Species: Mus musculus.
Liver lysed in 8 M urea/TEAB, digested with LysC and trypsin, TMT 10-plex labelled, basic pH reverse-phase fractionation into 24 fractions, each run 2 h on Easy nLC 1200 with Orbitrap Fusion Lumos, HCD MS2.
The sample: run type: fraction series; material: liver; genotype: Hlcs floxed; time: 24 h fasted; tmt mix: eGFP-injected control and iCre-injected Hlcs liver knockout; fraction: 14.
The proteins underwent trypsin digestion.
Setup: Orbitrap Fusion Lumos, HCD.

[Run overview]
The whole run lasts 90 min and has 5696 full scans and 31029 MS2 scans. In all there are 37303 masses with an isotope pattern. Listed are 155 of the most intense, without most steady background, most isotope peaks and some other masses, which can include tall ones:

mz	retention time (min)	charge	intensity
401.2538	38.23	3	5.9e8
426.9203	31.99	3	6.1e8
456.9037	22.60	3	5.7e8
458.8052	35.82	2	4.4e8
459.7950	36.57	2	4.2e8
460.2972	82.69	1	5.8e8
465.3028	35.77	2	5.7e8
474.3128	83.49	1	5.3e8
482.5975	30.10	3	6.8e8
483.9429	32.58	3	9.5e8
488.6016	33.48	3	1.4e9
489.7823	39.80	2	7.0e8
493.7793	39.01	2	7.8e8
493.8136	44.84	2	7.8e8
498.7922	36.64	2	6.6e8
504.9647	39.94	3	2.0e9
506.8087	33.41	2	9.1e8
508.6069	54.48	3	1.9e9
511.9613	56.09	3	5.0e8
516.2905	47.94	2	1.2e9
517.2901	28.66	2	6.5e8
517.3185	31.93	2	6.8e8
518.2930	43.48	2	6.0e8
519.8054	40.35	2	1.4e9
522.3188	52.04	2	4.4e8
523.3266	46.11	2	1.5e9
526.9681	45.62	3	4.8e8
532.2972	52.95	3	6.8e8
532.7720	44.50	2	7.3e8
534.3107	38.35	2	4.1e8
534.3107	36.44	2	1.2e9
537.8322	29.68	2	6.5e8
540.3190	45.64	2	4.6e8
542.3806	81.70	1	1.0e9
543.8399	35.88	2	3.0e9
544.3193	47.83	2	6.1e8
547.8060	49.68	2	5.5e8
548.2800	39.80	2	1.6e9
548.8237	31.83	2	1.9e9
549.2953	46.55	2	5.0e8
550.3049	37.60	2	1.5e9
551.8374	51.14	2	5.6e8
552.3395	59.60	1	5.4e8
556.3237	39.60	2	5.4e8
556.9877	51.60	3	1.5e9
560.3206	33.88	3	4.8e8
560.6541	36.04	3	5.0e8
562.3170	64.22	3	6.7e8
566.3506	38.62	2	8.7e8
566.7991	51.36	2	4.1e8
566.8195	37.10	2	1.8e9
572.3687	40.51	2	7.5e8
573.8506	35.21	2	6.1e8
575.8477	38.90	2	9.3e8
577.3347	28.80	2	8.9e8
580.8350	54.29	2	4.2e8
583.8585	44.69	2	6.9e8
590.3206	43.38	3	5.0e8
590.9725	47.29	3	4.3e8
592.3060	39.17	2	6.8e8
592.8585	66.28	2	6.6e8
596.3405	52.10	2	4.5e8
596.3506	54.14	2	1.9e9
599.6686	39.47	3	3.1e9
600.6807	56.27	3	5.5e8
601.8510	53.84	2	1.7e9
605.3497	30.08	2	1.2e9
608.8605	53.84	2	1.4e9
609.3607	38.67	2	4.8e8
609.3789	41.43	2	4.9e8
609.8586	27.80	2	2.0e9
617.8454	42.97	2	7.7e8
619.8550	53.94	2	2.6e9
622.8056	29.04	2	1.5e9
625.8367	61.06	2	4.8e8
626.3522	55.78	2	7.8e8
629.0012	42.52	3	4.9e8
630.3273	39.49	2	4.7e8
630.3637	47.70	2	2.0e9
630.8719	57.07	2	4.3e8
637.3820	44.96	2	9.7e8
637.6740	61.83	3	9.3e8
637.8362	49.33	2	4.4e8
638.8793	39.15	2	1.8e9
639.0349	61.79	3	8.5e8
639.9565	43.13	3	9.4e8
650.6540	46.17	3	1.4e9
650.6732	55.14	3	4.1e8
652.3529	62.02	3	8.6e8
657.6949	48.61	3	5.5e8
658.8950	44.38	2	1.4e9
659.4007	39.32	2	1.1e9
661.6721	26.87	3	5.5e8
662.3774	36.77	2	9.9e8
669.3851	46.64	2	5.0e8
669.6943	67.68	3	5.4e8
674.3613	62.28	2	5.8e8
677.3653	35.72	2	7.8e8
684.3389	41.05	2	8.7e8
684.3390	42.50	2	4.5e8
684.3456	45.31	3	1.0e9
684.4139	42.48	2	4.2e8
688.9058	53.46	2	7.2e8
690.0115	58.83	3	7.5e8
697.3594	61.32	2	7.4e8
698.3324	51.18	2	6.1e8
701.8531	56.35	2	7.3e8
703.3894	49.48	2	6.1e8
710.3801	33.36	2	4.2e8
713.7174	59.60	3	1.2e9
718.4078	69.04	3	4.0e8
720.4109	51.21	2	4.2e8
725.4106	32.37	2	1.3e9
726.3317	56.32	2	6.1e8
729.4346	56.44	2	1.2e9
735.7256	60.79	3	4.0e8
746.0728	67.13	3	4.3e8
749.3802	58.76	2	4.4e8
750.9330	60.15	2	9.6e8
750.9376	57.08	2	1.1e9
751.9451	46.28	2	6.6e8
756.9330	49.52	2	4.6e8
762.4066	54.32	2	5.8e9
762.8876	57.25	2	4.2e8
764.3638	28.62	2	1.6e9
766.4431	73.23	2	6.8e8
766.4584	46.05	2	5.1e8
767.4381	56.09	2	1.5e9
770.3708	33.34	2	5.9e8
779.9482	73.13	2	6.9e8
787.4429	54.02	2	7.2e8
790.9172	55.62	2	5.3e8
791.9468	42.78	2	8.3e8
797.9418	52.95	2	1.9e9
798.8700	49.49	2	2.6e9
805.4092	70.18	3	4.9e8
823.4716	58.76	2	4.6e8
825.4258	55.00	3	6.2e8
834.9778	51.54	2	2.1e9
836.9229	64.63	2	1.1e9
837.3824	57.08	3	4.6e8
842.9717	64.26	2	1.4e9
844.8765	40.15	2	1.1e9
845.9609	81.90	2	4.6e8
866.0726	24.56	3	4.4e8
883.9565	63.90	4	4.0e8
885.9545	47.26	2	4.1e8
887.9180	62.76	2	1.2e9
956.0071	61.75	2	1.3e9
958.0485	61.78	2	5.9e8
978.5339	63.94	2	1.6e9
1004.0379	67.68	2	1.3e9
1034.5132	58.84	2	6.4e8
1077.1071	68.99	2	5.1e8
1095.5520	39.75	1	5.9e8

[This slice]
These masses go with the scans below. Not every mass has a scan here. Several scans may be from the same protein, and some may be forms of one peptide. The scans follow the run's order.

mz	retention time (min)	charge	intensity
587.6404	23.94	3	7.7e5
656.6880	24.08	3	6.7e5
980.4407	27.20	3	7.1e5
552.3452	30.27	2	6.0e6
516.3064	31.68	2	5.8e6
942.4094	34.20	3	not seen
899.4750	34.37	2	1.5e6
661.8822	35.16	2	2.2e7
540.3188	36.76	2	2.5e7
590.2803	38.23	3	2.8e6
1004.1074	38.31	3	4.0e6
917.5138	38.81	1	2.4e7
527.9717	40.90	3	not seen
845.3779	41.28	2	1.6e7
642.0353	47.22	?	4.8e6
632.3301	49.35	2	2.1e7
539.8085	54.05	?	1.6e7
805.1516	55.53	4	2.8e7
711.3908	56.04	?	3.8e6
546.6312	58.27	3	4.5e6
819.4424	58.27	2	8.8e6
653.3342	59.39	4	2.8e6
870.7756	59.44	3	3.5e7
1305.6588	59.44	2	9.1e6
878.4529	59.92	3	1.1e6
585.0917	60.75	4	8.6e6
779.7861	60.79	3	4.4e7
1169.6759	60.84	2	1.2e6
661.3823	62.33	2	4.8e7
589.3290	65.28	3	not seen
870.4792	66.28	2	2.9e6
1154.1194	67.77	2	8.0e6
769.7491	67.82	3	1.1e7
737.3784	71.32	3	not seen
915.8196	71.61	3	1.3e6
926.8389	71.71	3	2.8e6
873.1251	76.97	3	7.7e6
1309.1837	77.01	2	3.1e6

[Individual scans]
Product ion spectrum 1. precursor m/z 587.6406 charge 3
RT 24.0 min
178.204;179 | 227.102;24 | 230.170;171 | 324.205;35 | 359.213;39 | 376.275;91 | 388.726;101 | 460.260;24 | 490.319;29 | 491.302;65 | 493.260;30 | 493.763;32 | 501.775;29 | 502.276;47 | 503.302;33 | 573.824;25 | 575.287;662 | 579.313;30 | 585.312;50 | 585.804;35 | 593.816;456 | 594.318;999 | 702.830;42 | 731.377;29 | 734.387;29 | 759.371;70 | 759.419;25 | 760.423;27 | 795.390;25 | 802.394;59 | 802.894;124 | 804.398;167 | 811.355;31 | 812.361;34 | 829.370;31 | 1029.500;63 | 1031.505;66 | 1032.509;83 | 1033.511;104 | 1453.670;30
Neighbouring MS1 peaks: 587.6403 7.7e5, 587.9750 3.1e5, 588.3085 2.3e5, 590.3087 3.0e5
Assignments: 230.17 (cleaved tag), 324.21 (y3^2), 359.21 (b1), 376.28 (y1), 388.73 (y4^2), 460.26 (b2), 491.30 (y2), 493.26 (y6-17^2), 493.76 (y6-17^2 isotope), 501.78 (y6^2), 575.29 (b3), 593.82 (y8^2), 731.38 (a5), 759.37 (b5), 759.42 (y4-17)
Top hit: (tmt)-ETDPSPEERDK(tmt) (prob. 0.99)
Source protein: Band 4.1-like protein 1 (Epb41l1, Q9Z2H5)

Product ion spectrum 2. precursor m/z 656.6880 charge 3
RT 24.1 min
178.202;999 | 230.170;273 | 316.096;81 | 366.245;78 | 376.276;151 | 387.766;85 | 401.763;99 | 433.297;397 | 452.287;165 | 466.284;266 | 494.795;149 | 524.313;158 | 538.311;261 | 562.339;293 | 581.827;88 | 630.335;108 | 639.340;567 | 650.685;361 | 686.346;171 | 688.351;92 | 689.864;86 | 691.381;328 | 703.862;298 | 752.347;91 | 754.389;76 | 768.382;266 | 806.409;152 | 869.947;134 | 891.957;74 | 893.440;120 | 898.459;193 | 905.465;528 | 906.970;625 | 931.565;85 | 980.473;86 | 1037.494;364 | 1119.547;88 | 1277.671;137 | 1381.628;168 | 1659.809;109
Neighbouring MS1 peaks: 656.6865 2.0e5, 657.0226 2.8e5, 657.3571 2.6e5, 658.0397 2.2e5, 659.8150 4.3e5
Assignments: 230.17 (cleaved tag), 366.25 (b3^2), 376.28 (y1), 401.76 (b4^2), 433.30 (y2), 466.28 (b5^2), 494.80 (b6^2), 538.31 (b7^2), 562.34 (y3), 581.83 (b8^2), 630.34 (b9-18^2), 639.34 (b9^2), 650.69 (parent-18^3), 691.38 (y4), 703.86 (b10^2), 768.38 (b11^2), 806.41 (y5), 893.44 (y6), 931.57 (b5), 980.47 (y7), 1037.49 (y8), 1277.67 (b9), 1381.63 (y12)
Top hit: (tmt)-K(tmt)GSAEGSSDEEGK(tmt) (prob. 0.99)
Source protein: Hepatoma-derived growth factor (Hdgf, P51859)

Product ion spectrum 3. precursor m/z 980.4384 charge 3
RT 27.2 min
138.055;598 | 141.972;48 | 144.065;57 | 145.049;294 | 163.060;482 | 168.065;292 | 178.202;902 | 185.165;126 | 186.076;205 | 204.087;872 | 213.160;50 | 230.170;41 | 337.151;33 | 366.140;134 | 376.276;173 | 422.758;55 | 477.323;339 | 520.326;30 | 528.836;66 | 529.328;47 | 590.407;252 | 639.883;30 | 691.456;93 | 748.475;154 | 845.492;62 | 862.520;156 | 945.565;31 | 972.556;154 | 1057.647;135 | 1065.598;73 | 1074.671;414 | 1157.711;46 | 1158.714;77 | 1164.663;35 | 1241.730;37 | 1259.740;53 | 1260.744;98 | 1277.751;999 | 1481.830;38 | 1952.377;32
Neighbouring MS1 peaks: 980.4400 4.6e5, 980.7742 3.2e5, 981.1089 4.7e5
Assignments: none
Top hit: unknown

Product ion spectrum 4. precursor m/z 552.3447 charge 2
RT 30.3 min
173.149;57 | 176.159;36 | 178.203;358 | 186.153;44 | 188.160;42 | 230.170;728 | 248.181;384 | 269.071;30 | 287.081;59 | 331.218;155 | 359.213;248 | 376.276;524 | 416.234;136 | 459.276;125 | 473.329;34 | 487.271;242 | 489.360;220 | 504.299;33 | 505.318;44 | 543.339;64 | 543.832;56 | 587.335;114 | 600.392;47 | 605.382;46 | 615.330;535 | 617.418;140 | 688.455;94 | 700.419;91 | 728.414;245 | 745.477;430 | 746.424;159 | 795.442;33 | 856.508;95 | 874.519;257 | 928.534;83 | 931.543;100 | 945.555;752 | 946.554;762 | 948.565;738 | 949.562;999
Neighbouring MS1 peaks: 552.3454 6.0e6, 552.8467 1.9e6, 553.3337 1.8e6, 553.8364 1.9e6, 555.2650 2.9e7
Assignments: none
Top hit: no confident match

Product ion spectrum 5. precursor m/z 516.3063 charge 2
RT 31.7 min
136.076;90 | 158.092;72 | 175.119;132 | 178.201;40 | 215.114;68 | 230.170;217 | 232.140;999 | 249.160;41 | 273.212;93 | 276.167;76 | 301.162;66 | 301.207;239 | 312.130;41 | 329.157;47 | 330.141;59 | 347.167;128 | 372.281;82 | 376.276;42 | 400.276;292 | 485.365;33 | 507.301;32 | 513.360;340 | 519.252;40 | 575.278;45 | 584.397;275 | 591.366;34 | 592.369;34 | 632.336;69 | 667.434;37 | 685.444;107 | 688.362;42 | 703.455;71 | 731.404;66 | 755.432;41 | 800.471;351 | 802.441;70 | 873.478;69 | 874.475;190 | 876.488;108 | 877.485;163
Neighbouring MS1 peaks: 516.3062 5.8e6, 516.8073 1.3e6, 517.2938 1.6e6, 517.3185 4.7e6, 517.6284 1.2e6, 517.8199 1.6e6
Assignments: 158.09 (y1-17), 175.12 (y1), 230.17 (cleaved tag), 372.28 (a2), 400.28 (b2), 485.37 (a3), 507.30 (parent-18^2), 513.36 (b3), 519.25 (y5), 584.40 (b4), 632.34 (y6)
Top hit: (tmt)-GILAGESR (prob. 0.95)
Source protein: A-kinase anchor protein 7 isoform gamma (Akap7, Q7TN79)

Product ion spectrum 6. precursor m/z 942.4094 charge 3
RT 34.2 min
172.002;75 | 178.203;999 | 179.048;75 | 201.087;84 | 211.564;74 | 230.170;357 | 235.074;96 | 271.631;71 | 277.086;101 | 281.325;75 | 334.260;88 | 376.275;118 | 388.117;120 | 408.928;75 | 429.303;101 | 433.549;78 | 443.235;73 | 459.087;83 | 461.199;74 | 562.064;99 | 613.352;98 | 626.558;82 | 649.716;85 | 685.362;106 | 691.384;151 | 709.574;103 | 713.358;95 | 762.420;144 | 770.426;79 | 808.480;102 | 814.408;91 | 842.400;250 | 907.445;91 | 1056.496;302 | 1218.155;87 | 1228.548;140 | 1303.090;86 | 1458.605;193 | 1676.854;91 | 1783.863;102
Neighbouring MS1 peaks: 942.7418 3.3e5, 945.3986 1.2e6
Assignments: 230.17 (cleaved tag), 685.36 (a6), 691.38 (y4), 713.36 (b6), 762.42 (y5), 814.41 (a7), 842.40 (b7), 1056.50 (b9), 1228.55 (b11), 1458.61 (b13)
Top hit: LERENAEVDGDDDAEEM(ox)EAK(tmt)AED (prob. 0.90)
Source protein: Eukaryotic translation initiation factor 2 subunit 1 (Eif2s1, Q6ZWX6)

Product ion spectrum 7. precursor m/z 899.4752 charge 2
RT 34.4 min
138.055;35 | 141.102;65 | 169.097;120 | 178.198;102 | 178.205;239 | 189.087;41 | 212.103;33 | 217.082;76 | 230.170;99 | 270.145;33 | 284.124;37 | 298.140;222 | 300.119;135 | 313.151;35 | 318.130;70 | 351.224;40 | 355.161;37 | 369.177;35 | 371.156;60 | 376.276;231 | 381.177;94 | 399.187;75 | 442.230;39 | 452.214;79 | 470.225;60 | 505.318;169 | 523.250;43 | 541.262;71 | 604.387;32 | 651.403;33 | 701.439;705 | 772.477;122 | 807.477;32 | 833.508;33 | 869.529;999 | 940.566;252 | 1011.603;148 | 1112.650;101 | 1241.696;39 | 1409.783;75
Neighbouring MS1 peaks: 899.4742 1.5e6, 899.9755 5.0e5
Assignments: 141.10 (int AP-28), 169.10 (int AP), 189.09 (a2), 217.08 (b2), 230.17 (cleaved tag), 270.15 (int TAP), 298.14 (int PAE), 300.12 (b3-18), 318.13 (b3), 369.18 (int APAE), 371.16 (b4-18), 376.28 (y1), 399.19 (int ETAP), 470.23 (int PAETA), 505.32 (y2), 541.26 (int PAETAA), 604.39 (y3), 701.44 (y4), 772.48 (y5), 869.53 (y6), 940.57 (y7), 1011.60 (y8), 1112.65 (y9), 1241.70 (y10), 1409.78 (y12)
Top hit: SETAPAETAAPAPVEK(tmt) (prob. 0.99)
Source protein: Histone H1.5 (H1-5, P43276)

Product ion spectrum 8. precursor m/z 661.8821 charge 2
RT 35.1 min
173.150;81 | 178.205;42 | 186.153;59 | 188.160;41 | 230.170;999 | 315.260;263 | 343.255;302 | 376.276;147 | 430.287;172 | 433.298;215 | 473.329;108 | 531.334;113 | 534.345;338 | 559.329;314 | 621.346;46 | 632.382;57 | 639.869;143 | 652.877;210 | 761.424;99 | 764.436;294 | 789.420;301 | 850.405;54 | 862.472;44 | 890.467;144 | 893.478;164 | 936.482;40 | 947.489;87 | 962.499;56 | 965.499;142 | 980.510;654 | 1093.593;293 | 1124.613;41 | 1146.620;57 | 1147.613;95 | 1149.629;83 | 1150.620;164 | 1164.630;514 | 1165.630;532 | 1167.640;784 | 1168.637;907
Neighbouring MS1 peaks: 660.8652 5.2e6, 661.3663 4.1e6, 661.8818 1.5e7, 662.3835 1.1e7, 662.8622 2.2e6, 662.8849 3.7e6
Assignments: 230.17 (cleaved tag), 315.26 (a1), 343.26 (b1), 376.28 (y1), 430.29 (b2), 433.30 (y2), 531.33 (a3), 534.35 (y3), 559.33 (b3), 652.88 (parent-18^2), 761.42 (a5), 764.44 (y5), 789.42 (b5), 862.47 (a6), 890.47 (b6), 893.48 (y6), 947.49 (b7), 962.50 (y7-18), 980.51 (y7)
Top hit: (tmt)-LSETETGK(tmt) (prob. 0.99)
Source protein: D-aminoacyl-tRNA deacylase 2 (Dtd2, Q8BHA3)

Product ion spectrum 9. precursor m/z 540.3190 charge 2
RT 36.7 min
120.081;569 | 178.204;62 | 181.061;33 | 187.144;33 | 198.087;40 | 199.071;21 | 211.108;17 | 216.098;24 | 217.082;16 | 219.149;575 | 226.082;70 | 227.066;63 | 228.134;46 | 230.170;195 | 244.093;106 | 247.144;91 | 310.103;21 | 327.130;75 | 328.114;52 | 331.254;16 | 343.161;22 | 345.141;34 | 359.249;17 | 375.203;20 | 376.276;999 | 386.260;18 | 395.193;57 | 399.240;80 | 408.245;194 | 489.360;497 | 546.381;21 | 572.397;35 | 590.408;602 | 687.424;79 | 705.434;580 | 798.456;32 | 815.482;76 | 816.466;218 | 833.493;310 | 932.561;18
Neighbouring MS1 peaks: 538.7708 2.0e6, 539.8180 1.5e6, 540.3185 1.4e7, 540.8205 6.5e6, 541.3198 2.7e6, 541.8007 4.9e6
Assignments: 120.08 (imm(F)), 199.07 (int DT-18), 216.10 (int QD-28), 217.08 (int DT), 219.15 (a2), 228.13 (int VQ), 230.17 (cleaved tag), 244.09 (int QD), 247.14 (b2), 327.13 (int QDT-18), 343.16 (int VQD), 345.14 (int QDT), 359.25 (y1-17), 375.20 (b3), 376.28 (y1), 408.25 (y5-18^2), 489.36 (y2), 572.40 (y3-18), 590.41 (y3), 687.42 (y4-18), 705.43 (y4), 815.48 (y5-18), 816.47 (y5-17), 833.49 (y5), 932.56 (y6)
Top hit: FVQDTLK(tmt) (prob. 0.99)
Source protein: Trafficking protein particle complex subunit 3 (Trappc3, O55013)

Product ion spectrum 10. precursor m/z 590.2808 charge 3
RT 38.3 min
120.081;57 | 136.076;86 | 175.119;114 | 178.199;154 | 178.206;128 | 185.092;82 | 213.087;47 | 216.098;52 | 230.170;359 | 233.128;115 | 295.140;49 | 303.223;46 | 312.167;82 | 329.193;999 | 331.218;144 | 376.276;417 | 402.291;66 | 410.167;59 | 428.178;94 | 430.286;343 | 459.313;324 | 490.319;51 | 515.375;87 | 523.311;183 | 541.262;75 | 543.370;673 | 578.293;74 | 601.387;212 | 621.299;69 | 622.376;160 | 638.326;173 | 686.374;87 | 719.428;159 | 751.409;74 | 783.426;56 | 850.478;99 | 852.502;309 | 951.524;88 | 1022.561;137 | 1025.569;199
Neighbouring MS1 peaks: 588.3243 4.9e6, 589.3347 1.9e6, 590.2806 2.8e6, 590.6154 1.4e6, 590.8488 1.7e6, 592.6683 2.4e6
Assignments: 136.08 (imm(Y)), 185.09 (a2), 213.09 (b2), 230.17 (cleaved tag), 376.28 (y1), 410.17 (b4-18), 428.18 (b4), 459.31 (y2-64), 523.31 (y2), 541.26 (b5), 622.38 (y3-64), 686.37 (y3), 719.43 (y4-64), 783.43 (y4)
Top hit: DPSQIDSNEPYM(ox)K(tmt) (prob. 0.99)
Source protein: Eukaryotic translation initiation factor 3 subunit I (Eif3i, Q9QZD9)

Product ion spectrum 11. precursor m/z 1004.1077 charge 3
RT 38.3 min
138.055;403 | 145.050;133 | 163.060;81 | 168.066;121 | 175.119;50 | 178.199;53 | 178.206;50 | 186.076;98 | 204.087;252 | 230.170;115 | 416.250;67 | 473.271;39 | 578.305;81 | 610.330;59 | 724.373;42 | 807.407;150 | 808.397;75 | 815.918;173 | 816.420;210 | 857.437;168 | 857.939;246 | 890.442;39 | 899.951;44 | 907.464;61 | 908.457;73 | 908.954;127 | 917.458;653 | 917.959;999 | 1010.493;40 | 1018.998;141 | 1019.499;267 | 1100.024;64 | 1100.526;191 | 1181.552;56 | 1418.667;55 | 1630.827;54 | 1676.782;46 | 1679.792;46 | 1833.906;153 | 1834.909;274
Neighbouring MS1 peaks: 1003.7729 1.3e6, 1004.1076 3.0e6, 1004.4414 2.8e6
Assignments: 138.06 (oxonium HexNAc fragment), 168.07 (oxonium HexNAc-2H2O), 175.12 (y1), 186.08 (oxonium HexNAc-H2O), 204.09 (oxonium HexNAc), 230.17 (cleaved tag), 416.25 (b1), 473.27 (b2), 578.31 (y4), 610.33 (b3), 724.37 (b4), 808.40 (y6), 815.92 (Y0^2), 816.42 (Y0^2 isotope), 890.44 (y7-17), 907.46 (y7), 917.46 (Y1^2), 917.96 (Y1^2 isotope), 1019.00 (Y2^2), 1019.50 (Y2^2 isotope), 1100.02 (Y3^2), 1100.53 (Y3^2 isotope), 1630.83 (Y0), 1833.91 (Y1), 1834.91 (Y1 isotope)
Top hit: (tmt)-WGHN(HexNAc2Hex6)VTEFQQR at M+1 (prob. 0.90)
Source protein: ERO1-like protein alpha (Ero1a, Q8R180)

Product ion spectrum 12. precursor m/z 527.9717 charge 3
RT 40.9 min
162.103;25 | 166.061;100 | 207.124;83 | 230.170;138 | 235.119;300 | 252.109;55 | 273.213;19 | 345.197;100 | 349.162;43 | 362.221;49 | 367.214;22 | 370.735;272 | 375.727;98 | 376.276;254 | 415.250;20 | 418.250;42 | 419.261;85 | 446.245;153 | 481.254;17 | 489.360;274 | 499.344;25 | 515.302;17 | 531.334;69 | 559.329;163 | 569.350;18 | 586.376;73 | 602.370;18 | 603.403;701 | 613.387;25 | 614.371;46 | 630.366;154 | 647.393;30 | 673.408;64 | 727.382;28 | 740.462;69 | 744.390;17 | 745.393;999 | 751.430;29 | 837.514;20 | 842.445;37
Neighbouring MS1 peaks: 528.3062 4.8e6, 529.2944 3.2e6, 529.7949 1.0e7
Assignments: 207.12 (int PH-28), 230.17 (cleaved tag), 235.12 (int PH), 252.11 (int HN), 345.20 (b1), 349.16 (int PHN), 362.22 (y4-17^2), 370.74 (y4^2), 376.28 (y1), 418.25 (a2), 419.26 (y5^2), 446.25 (b2), 481.25 (b7-18^2), 489.36 (y2), 531.33 (a3), 559.33 (b3), 586.38 (y3-17), 602.37 (a4), 603.40 (y3), 630.37 (b4), 727.38 (b5-18), 740.46 (y4), 745.39 (b5), 837.51 (y5), 842.45 (b6)
Top hit: (tmt)-DTIADPHNLK(tmt) (prob. 0.99)
Source protein: Oxaloacetate tautomerase Fahd2a, mitochondrial (Fahd2a, Q3TC72)

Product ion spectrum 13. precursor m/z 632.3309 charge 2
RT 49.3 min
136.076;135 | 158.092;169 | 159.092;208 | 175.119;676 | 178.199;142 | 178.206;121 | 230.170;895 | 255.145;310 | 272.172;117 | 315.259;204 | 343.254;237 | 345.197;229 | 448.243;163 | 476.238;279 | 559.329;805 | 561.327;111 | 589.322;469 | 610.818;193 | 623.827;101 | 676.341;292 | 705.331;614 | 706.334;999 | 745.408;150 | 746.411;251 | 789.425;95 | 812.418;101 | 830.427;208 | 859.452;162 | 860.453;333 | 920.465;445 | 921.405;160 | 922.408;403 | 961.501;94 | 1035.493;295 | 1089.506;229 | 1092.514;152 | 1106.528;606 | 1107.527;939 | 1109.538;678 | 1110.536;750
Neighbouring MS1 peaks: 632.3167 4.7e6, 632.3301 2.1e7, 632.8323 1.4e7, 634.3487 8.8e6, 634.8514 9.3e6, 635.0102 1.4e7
Assignments: 158.09 (y1-17), 159.09 (imm(W)), 175.12 (y1), 230.17 (cleaved tag), 315.26 (a1), 343.25 (b1), 559.33 (b3), 705.33 (y5), 745.41 (b4), 859.45 (b5), 921.41 (y7)
Top hit: (tmt)-ITDWNTER (prob. 0.99)
Source protein: Cytochrome P450 7B1 (Cyp7b1, Q60991)

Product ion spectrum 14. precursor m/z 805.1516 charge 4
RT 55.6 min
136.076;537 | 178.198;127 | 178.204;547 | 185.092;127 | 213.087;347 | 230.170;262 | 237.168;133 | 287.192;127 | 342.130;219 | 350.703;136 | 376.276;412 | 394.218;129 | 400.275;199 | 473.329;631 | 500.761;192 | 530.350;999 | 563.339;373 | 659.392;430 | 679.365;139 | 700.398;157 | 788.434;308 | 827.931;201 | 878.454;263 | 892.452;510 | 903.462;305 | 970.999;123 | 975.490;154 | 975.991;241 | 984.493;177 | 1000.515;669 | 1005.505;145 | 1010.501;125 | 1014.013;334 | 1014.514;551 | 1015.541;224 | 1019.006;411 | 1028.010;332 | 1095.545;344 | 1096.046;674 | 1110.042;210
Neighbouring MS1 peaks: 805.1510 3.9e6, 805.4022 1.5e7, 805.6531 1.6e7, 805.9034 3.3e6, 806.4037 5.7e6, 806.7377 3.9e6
Assignments: 136.08 (imm(Y)), 185.09 (int PS), 213.09 (int PD), 230.17 (cleaved tag), 237.17 (y2^2), 287.19 (b1), 342.13 (int PDE), 350.70 (b4^2), 376.28 (y1), 394.22 (b5^2), 400.28 (b2), 473.33 (y2), 500.76 (y7^2), 530.35 (y3), 563.34 (b3), 659.39 (y4), 679.37 (b9^2), 700.40 (b4), 788.43 (y5), 827.93 (b12^2), 892.45 (b13^2), 903.46 (y6), 975.49 (b15-18^2), 975.99 (b15-18^2 isotope), 984.49 (b15^2), 1000.52 (y7), 1015.54 (b7), 1019.01 (b16-18^2), 1028.01 (b16^2)
Top hit: (tmt)-GLYHSVEWRPAEEPSSYPDEEGPK(tmt) (prob. 0.99)
Source protein: Procollagen galactosyltransferase 1 (Colgalt1, Q8K297)

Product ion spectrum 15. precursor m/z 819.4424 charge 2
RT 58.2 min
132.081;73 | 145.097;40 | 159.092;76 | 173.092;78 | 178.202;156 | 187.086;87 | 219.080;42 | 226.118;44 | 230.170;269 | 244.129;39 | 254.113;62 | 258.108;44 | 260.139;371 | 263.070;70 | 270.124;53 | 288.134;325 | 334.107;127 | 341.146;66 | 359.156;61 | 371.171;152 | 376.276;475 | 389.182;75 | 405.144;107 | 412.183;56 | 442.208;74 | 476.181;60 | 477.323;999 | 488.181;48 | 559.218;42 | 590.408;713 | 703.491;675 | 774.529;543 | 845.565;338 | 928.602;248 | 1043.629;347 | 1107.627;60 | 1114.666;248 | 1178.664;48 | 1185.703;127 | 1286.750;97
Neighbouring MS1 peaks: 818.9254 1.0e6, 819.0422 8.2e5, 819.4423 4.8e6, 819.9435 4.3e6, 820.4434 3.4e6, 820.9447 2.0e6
Assignments: 145.10 (int TA-28), 159.09 (imm(W)), 173.09 (int TA), 219.08 (int M(ox)A), 226.12 (int TAA-18), 230.17 (cleaved tag), 244.13 (int TAA), 258.11 (int AAD), 260.14 (a2), 263.07 (int DM(ox)), 270.12 (b2-18), 288.13 (b2), 334.11 (int ADM(ox)), 359.16 (int TAAD), 371.17 (b3-18), 376.28 (y1), 389.18 (b3), 405.14 (int AADM(ox)), 442.21 (b4-18), 477.32 (y2), 590.41 (y3), 703.49 (y4), 774.53 (y5), 845.57 (y6), 928.60 (y7-64), 1043.63 (y8-64), 1107.63 (y8), 1114.67 (y9-64), 1178.66 (y9), 1185.70 (y10-64), 1286.75 (y11-64)
Top hit: TWTAADM(ox)AALITK(tmt) (prob. 0.99)
Source protein: H-2 class I histocompatibility antigen, K-B alpha chain (H2-K1, P01901) (or a close relative)

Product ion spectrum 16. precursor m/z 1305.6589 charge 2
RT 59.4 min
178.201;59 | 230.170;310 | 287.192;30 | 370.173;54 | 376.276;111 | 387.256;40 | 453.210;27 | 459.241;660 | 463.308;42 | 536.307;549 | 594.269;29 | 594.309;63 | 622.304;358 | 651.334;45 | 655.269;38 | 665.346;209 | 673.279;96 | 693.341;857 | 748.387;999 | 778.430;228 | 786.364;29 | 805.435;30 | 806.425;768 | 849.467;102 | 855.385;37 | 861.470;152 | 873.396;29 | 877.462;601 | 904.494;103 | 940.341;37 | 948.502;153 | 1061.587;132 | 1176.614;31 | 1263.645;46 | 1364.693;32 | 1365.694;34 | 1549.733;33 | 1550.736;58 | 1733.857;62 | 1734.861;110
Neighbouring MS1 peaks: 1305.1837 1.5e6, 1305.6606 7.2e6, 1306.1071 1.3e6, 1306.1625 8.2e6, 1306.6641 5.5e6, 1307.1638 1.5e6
Assignments: 230.17 (cleaved tag), 287.19 (b1), 370.17 (int PGSQ), 376.28 (y1), 459.24 (b3), 536.31 (y2), 594.31 (a4), 622.30 (b4), 651.33 (y3), 665.35 (a5), 693.34 (b5), 748.39 (y4), 778.43 (a6), 806.43 (b6), 849.47 (a7), 861.47 (y5), 877.46 (b7), 948.50 (y6), 1061.59 (y7), 1176.61 (y8), 1263.65 (y9), 1364.69 (y10), 1365.69 (y10 isotope), 1549.73 (b14), 1550.74 (b14 isotope), 1733.86 (y14), 1734.86 (y14 isotope)
Top hit: (tmt)-GGDYALAPGSQTSDLSLPDC(cam)K(tmt) (prob. 0.99)
Source protein: H-2 class I histocompatibility antigen, K-B alpha chain (H2-K1, P01901)

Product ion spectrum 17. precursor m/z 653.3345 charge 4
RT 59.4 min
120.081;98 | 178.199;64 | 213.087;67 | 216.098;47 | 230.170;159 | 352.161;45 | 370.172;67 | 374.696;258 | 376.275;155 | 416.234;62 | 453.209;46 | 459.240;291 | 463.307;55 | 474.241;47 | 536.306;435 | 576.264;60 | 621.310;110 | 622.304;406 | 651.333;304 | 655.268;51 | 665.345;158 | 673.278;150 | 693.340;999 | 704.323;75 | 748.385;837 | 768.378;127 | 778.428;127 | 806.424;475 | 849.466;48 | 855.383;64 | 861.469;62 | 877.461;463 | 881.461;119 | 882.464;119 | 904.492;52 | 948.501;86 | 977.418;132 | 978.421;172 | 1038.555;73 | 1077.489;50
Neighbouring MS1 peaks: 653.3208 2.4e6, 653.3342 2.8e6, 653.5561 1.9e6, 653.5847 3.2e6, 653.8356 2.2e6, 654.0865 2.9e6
The same neutral mass as scan 16, at another charge and at about the same time. Recurring here: scan 16's b6, b7, y1, y2, y3, y4, y5 and y6.
Assignments: 213.09 (int PD), 216.10 (int SQ), 230.17 (cleaved tag), 370.17 (int PGSQ), 374.70 (y4^2), 376.28 (y1), 459.24 (b3), 536.31 (y2), 622.30 (b4), 651.33 (y3), 665.35 (a5), 693.34 (b5), 748.39 (y4), 778.43 (a6), 806.42 (b6), 849.47 (a7), 861.47 (y5), 877.46 (b7), 948.50 (y6)
Top hit: (tmt)-GGDYALAPGSQTSDLSLPDC(cam)K(tmt) (prob. 0.99)
Source protein: H-2 class I histocompatibility antigen, K-B alpha chain (H2-K1, P01901)
Further peaks fit a co-eluting peptide: (tmt)-GEC(cam)QSEGVLFFQGNR (3+), giving 416.23 (b2), 474.24 (y4), 576.26 (b3), 621.31 (y5), 704.32 (b4), 768.38 (y6), 881.46 (y7), 977.42 (b7)

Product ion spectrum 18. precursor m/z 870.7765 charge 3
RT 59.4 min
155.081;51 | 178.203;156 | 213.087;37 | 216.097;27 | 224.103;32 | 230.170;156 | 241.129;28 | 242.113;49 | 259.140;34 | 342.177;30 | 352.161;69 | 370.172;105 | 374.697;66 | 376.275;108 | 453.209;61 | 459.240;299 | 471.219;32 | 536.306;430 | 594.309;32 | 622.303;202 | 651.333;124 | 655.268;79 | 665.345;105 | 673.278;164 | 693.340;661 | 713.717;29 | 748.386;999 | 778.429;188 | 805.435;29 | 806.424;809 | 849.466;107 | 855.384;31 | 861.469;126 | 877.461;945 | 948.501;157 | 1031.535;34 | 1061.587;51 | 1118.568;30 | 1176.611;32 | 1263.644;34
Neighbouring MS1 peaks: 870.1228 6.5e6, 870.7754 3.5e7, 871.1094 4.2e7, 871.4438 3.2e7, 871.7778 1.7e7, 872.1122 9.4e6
The same neutral mass as scan 17, at another charge and at about the same time. Recurring here: that scan's b7, y1, y2, y3, y4, y4^2, y5 and y6.
Assignments: 155.08 (int PG), 213.09 (int PD), 216.10 (int SQ), 224.10 (int PGS-18), 230.17 (cleaved tag), 242.11 (int PGS), 370.17 (int PGSQ), 374.70 (y4^2), 376.28 (y1), 459.24 (b3), 471.22 (int PGSQT), 536.31 (y2), 594.31 (a4), 622.30 (b4), 651.33 (y3), 665.35 (a5), 693.34 (b5), 748.39 (y4), 778.43 (a6), 806.42 (b6), 849.47 (a7), 861.47 (y5), 877.46 (b7), 948.50 (y6), 1031.54 (b9), 1061.59 (y7), 1118.57 (b10), 1176.61 (y8), 1263.64 (y9)
Top hit: (tmt)-GGDYALAPGSQTSDLSLPDC(cam)K(tmt) (prob. 0.99)
Source protein: H-2 class I histocompatibility antigen, K-B alpha chain (H2-K1, P01901)

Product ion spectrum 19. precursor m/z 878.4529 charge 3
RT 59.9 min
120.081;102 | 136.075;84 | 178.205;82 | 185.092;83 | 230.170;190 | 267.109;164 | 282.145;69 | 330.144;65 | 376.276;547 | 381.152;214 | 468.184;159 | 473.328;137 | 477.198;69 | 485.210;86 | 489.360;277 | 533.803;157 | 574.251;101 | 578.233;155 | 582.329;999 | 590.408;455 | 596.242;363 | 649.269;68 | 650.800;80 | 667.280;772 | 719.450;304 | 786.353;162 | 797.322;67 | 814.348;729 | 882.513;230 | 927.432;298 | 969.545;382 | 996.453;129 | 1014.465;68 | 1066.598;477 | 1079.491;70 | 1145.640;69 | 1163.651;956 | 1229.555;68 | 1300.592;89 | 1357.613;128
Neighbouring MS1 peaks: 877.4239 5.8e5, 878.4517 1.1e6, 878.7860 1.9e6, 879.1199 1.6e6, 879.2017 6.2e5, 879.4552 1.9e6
Assignments: 120.08 (imm(F)), 136.08 (imm(Y)), 185.09 (int PS), 230.17 (cleaved tag), 267.11 (b2), 282.15 (int PPS), 376.28 (y1), 381.15 (b3), 468.18 (b4), 477.20 (int PSYE), 489.36 (y2), 533.80 (y7^2), 574.25 (int PPSYE), 578.23 (b5-18), 582.33 (y8^2), 590.41 (y3), 596.24 (b5), 649.27 (b6-18), 650.80 (b12^2), 667.28 (b6), 719.45 (y4), 786.35 (a7), 797.32 (b7-17), 814.35 (b7), 882.51 (y5), 927.43 (b8), 969.55 (y6), 996.45 (b9-18), 1014.47 (b9), 1066.60 (y7), 1145.64 (y8-18), 1163.65 (y8), 1229.56 (b11), 1300.59 (b12), 1357.61 (b13)
Top hit: (ac)-SHNSQAFLSTNAGLPPSYETIK(tmt) (prob. 0.99)
Source protein: Interferon-induced transmembrane protein 2 (Ifitm2, Q99J93)

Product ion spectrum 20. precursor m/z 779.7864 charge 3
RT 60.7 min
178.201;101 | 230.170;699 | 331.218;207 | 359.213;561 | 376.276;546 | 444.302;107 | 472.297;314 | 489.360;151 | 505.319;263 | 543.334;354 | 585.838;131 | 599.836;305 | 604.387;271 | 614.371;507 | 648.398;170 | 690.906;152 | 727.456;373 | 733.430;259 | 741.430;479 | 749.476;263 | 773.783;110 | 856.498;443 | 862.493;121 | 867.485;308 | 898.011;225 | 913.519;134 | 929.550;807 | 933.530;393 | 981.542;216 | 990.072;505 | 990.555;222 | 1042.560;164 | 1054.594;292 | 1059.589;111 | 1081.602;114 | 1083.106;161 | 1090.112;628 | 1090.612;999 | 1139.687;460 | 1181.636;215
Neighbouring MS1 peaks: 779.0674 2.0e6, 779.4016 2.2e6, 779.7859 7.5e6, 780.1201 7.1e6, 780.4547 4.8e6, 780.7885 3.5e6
Assignments: 230.17 (cleaved tag), 331.22 (a1), 359.21 (b1), 376.28 (y1), 444.30 (a2), 472.30 (b2), 505.32 (y2), 543.33 (b3), 599.84 (b9^2), 604.39 (y3), 614.37 (b4), 648.40 (y9^2), 727.46 (b5), 733.43 (y4), 741.43 (y11^2), 773.78 (parent-18^3), 856.50 (b6), 862.49 (y13^2), 867.49 (b14^2), 898.01 (y14^2), 913.52 (b7), 929.55 (y6), 933.53 (y15^2), 981.54 (b16^2), 990.07 (y16^2), 1042.56 (b8), 1139.69 (y8), 1181.64 (b9-17)
Top hit: (tmt)-EIAALEGERPLPVEVEK(tmt) (prob. 0.99)
Source protein: Hepatoma-derived growth factor (Hdgf, P51859)

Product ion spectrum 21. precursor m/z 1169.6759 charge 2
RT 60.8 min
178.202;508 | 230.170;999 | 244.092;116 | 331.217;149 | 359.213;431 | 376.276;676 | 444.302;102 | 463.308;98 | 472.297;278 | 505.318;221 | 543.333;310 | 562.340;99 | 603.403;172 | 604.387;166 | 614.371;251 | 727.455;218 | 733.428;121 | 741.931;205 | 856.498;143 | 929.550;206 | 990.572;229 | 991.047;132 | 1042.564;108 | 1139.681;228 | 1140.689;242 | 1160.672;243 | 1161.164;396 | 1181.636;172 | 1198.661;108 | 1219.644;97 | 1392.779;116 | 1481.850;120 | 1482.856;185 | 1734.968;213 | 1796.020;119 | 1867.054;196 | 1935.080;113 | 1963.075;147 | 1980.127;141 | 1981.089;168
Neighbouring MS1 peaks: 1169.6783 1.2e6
Assignments: 230.17 (cleaved tag), 331.22 (a1), 359.21 (b1), 376.28 (y1), 444.30 (a2), 472.30 (b2), 505.32 (y2), 543.33 (b3), 604.39 (y3), 614.37 (b4), 727.46 (b5), 733.43 (y4), 856.50 (b6), 929.55 (y6), 1042.56 (b8), 1139.68 (y8), 1140.69 (y8 isotope), 1160.67 (parent-17^2), 1161.16 (parent-17^2 isotope), 1181.64 (b9-17), 1198.66 (b9), 1481.85 (y11), 1482.86 (y11 isotope)
Top hit: (tmt)-EIAALEGERPLPVEVEK(tmt) at M+1 (prob. 0.99)
Source protein: Hepatoma-derived growth factor (Hdgf, P51859)

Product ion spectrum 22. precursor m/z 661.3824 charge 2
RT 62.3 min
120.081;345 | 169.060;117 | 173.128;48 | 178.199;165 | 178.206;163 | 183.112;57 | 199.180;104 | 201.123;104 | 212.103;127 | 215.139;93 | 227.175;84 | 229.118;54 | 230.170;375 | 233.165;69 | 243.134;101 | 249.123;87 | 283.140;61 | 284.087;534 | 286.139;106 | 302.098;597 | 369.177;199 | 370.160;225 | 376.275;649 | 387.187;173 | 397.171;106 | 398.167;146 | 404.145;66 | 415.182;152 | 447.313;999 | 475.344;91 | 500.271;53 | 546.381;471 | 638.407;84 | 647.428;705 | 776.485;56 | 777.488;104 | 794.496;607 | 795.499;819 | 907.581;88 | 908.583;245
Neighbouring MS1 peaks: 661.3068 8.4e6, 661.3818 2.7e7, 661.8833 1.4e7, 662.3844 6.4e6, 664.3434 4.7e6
Assignments: 120.08 (imm(F)), 169.06 (b2-18), 173.13 (int TV-28), 183.11 (int TV-18), 199.18 (int LL-28), 201.12 (int TV), 227.18 (int LL), 229.12 (int DL), 230.17 (cleaved tag), 249.12 (int FT), 284.09 (b3-18), 286.14 (int GDL), 302.10 (b3), 376.28 (y1), 387.19 (a4), 397.17 (b4-18), 415.18 (b4), 447.31 (y2), 546.38 (y3), 647.43 (y4), 776.49 (y5-18), 794.50 (y5), 907.58 (y6)
Top hit: EGDLLFTVAK(tmt) (prob. 0.99)
Source protein: Eukaryotic translation initiation factor 3 subunit I (Eif3i, Q9QZD9)

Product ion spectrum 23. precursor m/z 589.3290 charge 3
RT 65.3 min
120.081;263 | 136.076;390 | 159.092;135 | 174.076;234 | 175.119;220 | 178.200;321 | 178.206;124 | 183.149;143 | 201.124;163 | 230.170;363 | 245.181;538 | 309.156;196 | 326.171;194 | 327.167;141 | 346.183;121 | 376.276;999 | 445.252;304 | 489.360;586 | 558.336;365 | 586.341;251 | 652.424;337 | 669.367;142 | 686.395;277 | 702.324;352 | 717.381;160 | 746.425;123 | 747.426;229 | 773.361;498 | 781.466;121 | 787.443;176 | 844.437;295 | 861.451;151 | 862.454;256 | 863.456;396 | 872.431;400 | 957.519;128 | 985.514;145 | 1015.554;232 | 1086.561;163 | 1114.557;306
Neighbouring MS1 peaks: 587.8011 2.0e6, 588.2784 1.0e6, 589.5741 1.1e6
Assignments: 136.08 (imm(Y)), 230.17 (cleaved tag), 245.18 (y2^2), 376.28 (y1), 489.36 (y2), 652.42 (y3), 702.32 (b6), 773.36 (b7), 781.47 (y4), 844.44 (a8), 872.43 (b8), 957.52 (a9), 985.51 (b9), 1086.56 (a10), 1114.56 (b10)
Top hit: GMLREDAVLEYLK(tmt) (prob. 0.99)
Source protein: Moesin (Msn, P26041)

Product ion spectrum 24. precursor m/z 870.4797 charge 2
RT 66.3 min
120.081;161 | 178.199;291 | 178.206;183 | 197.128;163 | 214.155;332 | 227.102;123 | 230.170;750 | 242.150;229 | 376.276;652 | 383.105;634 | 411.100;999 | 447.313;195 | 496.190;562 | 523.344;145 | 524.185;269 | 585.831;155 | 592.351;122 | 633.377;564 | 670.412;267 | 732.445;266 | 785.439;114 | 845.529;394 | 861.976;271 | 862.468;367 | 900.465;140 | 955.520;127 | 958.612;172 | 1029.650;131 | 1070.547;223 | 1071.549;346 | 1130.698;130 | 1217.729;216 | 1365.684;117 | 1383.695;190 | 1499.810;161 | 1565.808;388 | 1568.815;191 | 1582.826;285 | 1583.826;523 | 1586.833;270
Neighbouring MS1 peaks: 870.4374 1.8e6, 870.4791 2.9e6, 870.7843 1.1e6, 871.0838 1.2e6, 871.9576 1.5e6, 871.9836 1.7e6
Assignments: 120.08 (imm(F)), 214.16 (a2), 230.17 (cleaved tag), 242.15 (b2), 376.28 (y1), 523.34 (y2), 670.41 (y3), 785.44 (y4), 900.47 (y5), 955.52 (b8), 1070.55 (b9)
Top hit: QIISELRDDFFK(tmt) (prob. 0.99)
Source protein: Cytochrome P450 7B1 (Cyp7b1, Q60991)

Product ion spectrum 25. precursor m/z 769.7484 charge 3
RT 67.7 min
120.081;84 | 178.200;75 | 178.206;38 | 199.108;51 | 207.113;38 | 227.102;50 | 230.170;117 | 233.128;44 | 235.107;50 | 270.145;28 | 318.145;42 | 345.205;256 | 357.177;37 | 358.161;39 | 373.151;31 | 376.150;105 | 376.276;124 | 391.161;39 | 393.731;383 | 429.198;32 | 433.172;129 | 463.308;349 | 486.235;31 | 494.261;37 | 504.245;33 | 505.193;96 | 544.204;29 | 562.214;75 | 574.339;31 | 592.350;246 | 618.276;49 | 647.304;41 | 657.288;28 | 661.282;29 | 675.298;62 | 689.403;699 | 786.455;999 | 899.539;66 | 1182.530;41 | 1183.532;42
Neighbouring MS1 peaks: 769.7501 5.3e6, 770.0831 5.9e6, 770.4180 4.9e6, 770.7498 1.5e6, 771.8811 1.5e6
Assignments: 120.08 (imm(F)), 199.11 (int PE-28), 207.11 (a2), 227.10 (int PE), 230.17 (cleaved tag), 235.11 (b2), 318.15 (int GPY), 345.21 (y4^2), 358.16 (int DEI), 376.15 (int PYD), 376.28 (y1), 391.16 (b4-18), 393.73 (y5^2), 433.17 (int GPYD), 463.31 (y2), 504.25 (b5-18), 505.19 (int PYDE), 574.34 (y3-18), 592.35 (y3), 618.28 (int PYDEI), 689.40 (y4), 786.46 (y5), 899.54 (y6), 1182.53 (b11), 1183.53 (b11 isotope)
Top hit: FSSSIVGPYDEIILPPESK(tmt) (prob. 0.90)
Source protein: Oxaloacetate tautomerase Fahd2a, mitochondrial (Fahd2a, Q3TC72)

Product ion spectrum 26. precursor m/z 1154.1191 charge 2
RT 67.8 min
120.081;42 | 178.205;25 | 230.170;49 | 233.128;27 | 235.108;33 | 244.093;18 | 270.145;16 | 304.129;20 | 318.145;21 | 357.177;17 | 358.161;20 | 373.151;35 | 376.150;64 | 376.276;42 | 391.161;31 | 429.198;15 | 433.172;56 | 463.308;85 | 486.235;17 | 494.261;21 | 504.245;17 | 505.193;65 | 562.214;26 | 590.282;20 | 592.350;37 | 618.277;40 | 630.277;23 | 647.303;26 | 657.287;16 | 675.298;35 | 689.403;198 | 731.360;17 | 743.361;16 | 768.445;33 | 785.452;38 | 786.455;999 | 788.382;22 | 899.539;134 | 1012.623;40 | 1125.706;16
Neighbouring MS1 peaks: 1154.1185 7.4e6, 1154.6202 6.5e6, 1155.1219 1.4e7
Same neutral mass as scan 25, at another charge and at about the same time. Shared peaks include scan 25's b2, y1, y2, y3, y4, y5 and y6.
Assignments: 120.08 (imm(F)), 230.17 (cleaved tag), 235.11 (b2), 304.13 (b3-18), 318.15 (int GPY), 358.16 (int DEI), 376.15 (int PYD), 376.28 (y1), 391.16 (b4-18), 433.17 (int GPYD), 463.31 (y2), 504.25 (b5-18), 505.19 (int PYDE), 592.35 (y3), 618.28 (int PYDEI), 689.40 (y4), 731.36 (int PYDEII), 768.45 (y5-18), 786.46 (y5), 899.54 (y6), 1012.62 (y7), 1125.71 (y8)
Top hit: FSSSIVGPYDEIILPPESK(tmt) (prob. 0.99)
Source protein: Oxaloacetate tautomerase Fahd2a, mitochondrial (Fahd2a, Q3TC72)

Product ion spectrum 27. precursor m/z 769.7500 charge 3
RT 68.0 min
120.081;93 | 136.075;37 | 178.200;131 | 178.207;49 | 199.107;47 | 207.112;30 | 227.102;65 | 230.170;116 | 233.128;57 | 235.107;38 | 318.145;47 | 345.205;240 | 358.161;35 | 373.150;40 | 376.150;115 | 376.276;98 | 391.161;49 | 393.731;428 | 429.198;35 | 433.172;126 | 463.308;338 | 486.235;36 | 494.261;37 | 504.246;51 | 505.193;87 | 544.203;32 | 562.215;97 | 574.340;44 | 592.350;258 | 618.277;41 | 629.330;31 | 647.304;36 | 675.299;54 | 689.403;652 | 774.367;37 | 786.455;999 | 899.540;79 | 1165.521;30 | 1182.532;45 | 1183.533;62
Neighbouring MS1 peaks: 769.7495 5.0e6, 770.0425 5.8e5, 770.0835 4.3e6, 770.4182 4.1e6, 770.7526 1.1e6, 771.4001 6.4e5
Same neutral mass as scan 26, at another charge and at about the same time. Recurring here: scan 26's b2, y1, y2, y3, y4, y5 and y6.
Assignments: 120.08 (imm(F)), 136.08 (imm(Y)), 199.11 (int PE-28), 207.11 (a2), 227.10 (int PE), 230.17 (cleaved tag), 235.11 (b2), 318.15 (int GPY), 345.21 (y4^2), 358.16 (int DEI), 376.15 (int PYD), 376.28 (y1), 391.16 (b4-18), 393.73 (y5^2), 433.17 (int GPYD), 463.31 (y2), 504.25 (b5-18), 505.19 (int PYDE), 574.34 (y3-18), 592.35 (y3), 618.28 (int PYDEI), 689.40 (y4), 786.46 (y5), 899.54 (y6), 1182.53 (b11), 1183.53 (b11 isotope)
Top hit: FSSSIVGPYDEIILPPESK(tmt) (prob. 0.90)
Source protein: Oxaloacetate tautomerase Fahd2a, mitochondrial (Fahd2a, Q3TC72)

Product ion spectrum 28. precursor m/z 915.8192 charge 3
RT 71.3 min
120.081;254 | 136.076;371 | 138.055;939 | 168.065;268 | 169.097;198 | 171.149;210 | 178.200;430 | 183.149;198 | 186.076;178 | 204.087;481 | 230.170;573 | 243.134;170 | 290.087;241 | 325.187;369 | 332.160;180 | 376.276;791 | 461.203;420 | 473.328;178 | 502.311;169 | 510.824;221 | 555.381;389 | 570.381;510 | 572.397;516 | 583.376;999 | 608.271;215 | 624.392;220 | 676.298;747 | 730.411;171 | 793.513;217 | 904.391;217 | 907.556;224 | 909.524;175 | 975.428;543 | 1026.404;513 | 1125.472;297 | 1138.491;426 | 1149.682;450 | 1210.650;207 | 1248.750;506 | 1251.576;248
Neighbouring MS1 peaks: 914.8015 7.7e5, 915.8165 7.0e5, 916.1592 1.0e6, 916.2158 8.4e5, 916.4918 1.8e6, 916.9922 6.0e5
Assignments: 120.08 (imm(F)), 136.08 (imm(Y)), 230.17 (cleaved tag), 325.19 (int PLN), 332.16 (int PAY), 461.20 (int PAYE), 502.31 (b8-17^2), 510.82 (b8^2), 555.38 (a4), 583.38 (b4), 608.27 (int PAYEF), 793.51 (b6), 907.56 (b7), 1149.68 (b9), 1248.75 (b10)
Top hit: (tmt)-KGPAPLNLEVPAYEFTSDDVVVVG (prob. 0.45) or K(tmt)GPAPLNLEVPAYEFTSDDVVVVG (prob. 0.30)
Source protein: Cytochrome b-c1 complex subunit Rieske, mitochondrial (Uqcrfs1, Q9CR68), if the peptide is right

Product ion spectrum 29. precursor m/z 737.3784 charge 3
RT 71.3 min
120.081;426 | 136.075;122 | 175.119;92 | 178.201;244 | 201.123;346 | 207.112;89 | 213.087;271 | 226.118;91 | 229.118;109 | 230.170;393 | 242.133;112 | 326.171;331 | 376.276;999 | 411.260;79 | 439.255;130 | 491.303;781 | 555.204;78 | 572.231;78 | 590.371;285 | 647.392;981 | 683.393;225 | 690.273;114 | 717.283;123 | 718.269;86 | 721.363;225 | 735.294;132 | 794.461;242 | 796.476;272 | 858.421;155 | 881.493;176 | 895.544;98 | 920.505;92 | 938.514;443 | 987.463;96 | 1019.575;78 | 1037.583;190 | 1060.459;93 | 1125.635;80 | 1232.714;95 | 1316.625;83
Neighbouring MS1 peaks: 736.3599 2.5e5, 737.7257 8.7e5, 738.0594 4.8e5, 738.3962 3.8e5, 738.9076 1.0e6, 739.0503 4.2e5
Assignments: 120.08 (imm(F)), 136.08 (imm(Y)), 201.12 (a2), 213.09 (int PD), 229.12 (b2), 230.17 (cleaved tag), 326.17 (int PDL), 376.28 (y1), 439.26 (int PDLI), 491.30 (y2), 555.20 (b6-17), 572.23 (b6), 590.37 (y3), 647.39 (y4), 717.28 (b7-18), 718.27 (b7-17), 735.29 (b7), 794.46 (y5), 881.49 (y6), 920.51 (y7-18), 938.51 (y7), 1019.58 (y8-18), 1037.58 (y8), 1060.46 (b10)
Top hit: DLDGNGYPDLIVGSFGVDK(tmt) (prob. 0.99)
Source protein: Integrin alpha-5 (Itga5, P11688)

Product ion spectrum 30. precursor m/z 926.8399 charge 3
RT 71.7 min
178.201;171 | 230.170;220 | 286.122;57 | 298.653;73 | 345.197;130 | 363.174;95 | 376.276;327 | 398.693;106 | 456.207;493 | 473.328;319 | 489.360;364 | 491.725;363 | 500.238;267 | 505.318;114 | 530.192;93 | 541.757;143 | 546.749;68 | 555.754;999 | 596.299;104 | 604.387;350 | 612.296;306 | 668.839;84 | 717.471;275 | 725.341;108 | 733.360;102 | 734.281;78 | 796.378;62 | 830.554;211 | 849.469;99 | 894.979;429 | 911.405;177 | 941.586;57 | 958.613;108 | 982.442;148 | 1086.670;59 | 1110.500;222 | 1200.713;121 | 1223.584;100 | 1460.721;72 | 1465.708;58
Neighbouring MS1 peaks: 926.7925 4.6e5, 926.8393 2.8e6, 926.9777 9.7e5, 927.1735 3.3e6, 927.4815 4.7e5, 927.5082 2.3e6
Assignments: 230.17 (cleaved tag), 298.65 (b4^2), 345.20 (b1), 363.17 (b5^2), 376.28 (y1), 398.69 (b6^2), 456.21 (b7^2), 489.36 (y2), 491.73 (b8^2), 546.75 (b9-18^2), 555.75 (b9^2), 596.30 (b4), 604.39 (y3), 612.30 (b10^2), 668.84 (b11^2), 717.47 (y4), 725.34 (b5), 733.36 (b12^2), 796.38 (b6), 830.55 (y5), 911.41 (b7), 941.59 (y6-17), 958.61 (y6), 982.44 (b8), 1086.67 (y7), 1110.50 (b9), 1200.71 (y8), 1223.58 (b10), 1465.71 (b12)
Top hit: (tmt)-N(deam)GGHEADAQILELNQQLLDLK(tmt) (prob. 0.99)
Source protein: Microtubule-associated protein RP/EB family member 3 (Mapre3, Q6PER3)

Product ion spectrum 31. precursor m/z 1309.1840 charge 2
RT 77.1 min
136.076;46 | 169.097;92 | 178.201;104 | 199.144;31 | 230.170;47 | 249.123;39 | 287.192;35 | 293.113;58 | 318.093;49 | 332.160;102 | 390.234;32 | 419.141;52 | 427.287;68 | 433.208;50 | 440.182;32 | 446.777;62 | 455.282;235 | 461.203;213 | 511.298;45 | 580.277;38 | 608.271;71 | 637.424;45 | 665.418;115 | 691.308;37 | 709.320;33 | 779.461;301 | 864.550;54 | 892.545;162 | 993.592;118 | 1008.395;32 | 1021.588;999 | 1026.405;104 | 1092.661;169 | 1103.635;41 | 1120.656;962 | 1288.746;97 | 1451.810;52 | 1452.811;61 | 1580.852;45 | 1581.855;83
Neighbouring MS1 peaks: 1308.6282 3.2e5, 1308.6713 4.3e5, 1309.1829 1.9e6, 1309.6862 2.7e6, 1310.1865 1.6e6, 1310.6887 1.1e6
Assignments: 136.08 (imm(Y)), 169.10 (int PA), 199.14 (int VV), 230.17 (cleaved tag), 249.12 (int FT), 287.19 (b1), 293.11 (int YE), 318.09 (int SDD), 332.16 (int PAY), 419.14 (int TSDD), 427.29 (a3), 440.18 (int YEF), 455.28 (b3), 461.20 (int PAYE), 608.27 (int PAYEF), 637.42 (a5), 665.42 (b5), 709.32 (int PAYEFT), 779.46 (b6), 864.55 (a7), 892.55 (b7), 993.59 (a8), 1021.59 (b8), 1092.66 (a9), 1103.64 (b9-17), 1120.66 (b9), 1288.75 (b11), 1451.81 (b12), 1452.81 (b12 isotope), 1580.85 (b13), 1581.86 (b13 isotope)
Top hit: (tmt)-GPAPLNLEVPAYEFTSDDVVVVG (prob. 0.90)
Source protein: Cytochrome b-c1 complex subunit Rieske, mitochondrial (Uqcrfs1, Q9CR68)

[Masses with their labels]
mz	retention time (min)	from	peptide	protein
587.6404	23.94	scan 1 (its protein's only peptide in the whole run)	(tmt)-ETDPSPEERDK(tmt)	Epb41l1 (rests on one peptide)
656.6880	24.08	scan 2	(tmt)-K(tmt)GSAEGSSDEEGK(tmt)	Hdgf
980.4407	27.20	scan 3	unknown	-
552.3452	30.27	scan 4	unknown	-
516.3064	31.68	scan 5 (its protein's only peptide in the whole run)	(tmt)-GILAGESR	Akap7 (rests on one peptide)
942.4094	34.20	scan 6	LERENAEVDGDDDAEEM(ox)EAK(tmt)AED	Eif2s1
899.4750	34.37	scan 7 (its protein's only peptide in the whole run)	SETAPAETAAPAPVEK(tmt)	H1-5 (rests on one peptide)
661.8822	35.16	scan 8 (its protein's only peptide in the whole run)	(tmt)-LSETETGK(tmt)	Dtd2 (rests on one peptide)
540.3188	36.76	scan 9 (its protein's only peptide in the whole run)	FVQDTLK(tmt)	Trappc3 (rests on one peptide)
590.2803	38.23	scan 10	DPSQIDSNEPYM(ox)K(tmt)	Eif3i
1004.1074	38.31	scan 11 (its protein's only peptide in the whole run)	(tmt)-WGHN(HexNAc2Hex6)VTEFQQR at M+1	Ero1a (rests on one peptide)
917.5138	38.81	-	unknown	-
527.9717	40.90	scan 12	(tmt)-DTIADPHNLK(tmt)	Fahd2a
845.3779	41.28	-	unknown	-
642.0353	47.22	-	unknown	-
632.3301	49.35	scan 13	(tmt)-ITDWNTER	Cyp7b1
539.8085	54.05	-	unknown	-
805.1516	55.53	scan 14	(tmt)-GLYHSVEWRPAEEPSSYPDEEGPK(tmt)	Colgalt1
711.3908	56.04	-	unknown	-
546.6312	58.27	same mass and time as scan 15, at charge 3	TWTAADM(ox)AALITK(tmt)	H2-K1 (or a close relative)
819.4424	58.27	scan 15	TWTAADM(ox)AALITK(tmt)	H2-K1 (or a close relative)
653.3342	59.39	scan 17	(tmt)-GGDYALAPGSQTSDLSLPDC(cam)K(tmt)	H2-K1
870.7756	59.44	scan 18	(tmt)-GGDYALAPGSQTSDLSLPDC(cam)K(tmt)	H2-K1
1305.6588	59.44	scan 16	(tmt)-GGDYALAPGSQTSDLSLPDC(cam)K(tmt)	H2-K1
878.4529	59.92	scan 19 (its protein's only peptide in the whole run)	(ac)-SHNSQAFLSTNAGLPPSYETIK(tmt)	Ifitm2 (rests on one peptide)
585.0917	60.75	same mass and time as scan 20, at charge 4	(tmt)-EIAALEGERPLPVEVEK(tmt)	Hdgf
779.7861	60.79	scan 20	(tmt)-EIAALEGERPLPVEVEK(tmt)	Hdgf
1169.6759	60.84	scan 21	(tmt)-EIAALEGERPLPVEVEK(tmt) at M+1	Hdgf
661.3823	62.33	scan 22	EGDLLFTVAK(tmt)	Eif3i
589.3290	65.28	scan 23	GMLREDAVLEYLK(tmt)	Msn
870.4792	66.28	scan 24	QIISELRDDFFK(tmt)	Cyp7b1
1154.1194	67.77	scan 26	FSSSIVGPYDEIILPPESK(tmt)	Fahd2a
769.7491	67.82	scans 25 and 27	FSSSIVGPYDEIILPPESK(tmt)	Fahd2a
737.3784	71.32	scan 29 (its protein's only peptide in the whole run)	DLDGNGYPDLIVGSFGVDK(tmt)	Itga5 (rests on one peptide)
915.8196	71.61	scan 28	(tmt)-KGPAPLNLEVPAYEFTSDDVVVVG (only a guess)	Uqcrfs1, if the peptide is right
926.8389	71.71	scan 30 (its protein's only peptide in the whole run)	(tmt)-N(deam)GGHEADAQILELNQQLLDLK(tmt)	Mapre3 (rests on one peptide)
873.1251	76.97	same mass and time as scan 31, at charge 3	(tmt)-GPAPLNLEVPAYEFTSDDVVVVG	Uqcrfs1
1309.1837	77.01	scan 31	(tmt)-GPAPLNLEVPAYEFTSDDVVVVG	Uqcrfs1

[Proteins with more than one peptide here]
- Scans 2, 20 and 21: 2 peptides of Hepatoma-derived growth factor (Hdgf, P51859). These scans cover residues 126-138 and 181-197 of its 237 residues.
- Scans 10 and 22: 2 peptides of Eukaryotic translation initiation factor 3 subunit I (Eif3i, Q9QZD9). These scans cover residues 21-30 and 129-141 of its 325 residues.
- Scans 12, 25, 26 and 27: 2 peptides of Oxaloacetate tautomerase Fahd2a, mitochondrial (Fahd2a, Q3TC72). These scans cover residues 136-154 and 224-233 of its 313 residues.
- Scans 13 and 24: 2 peptides of Cytochrome P450 7B1 (Cyp7b1, Q60991). These scans cover residues 170-177 and 205-216 of its 507 residues.
- Scans 15, 16, 17 and 18: 2 peptides of H-2 class I histocompatibility antigen, K-B alpha chain (H2-K1, P01901). These scans cover residues 153-165 and 339-359 of its 369 residues. 1 of the peptides could also come from a close relative.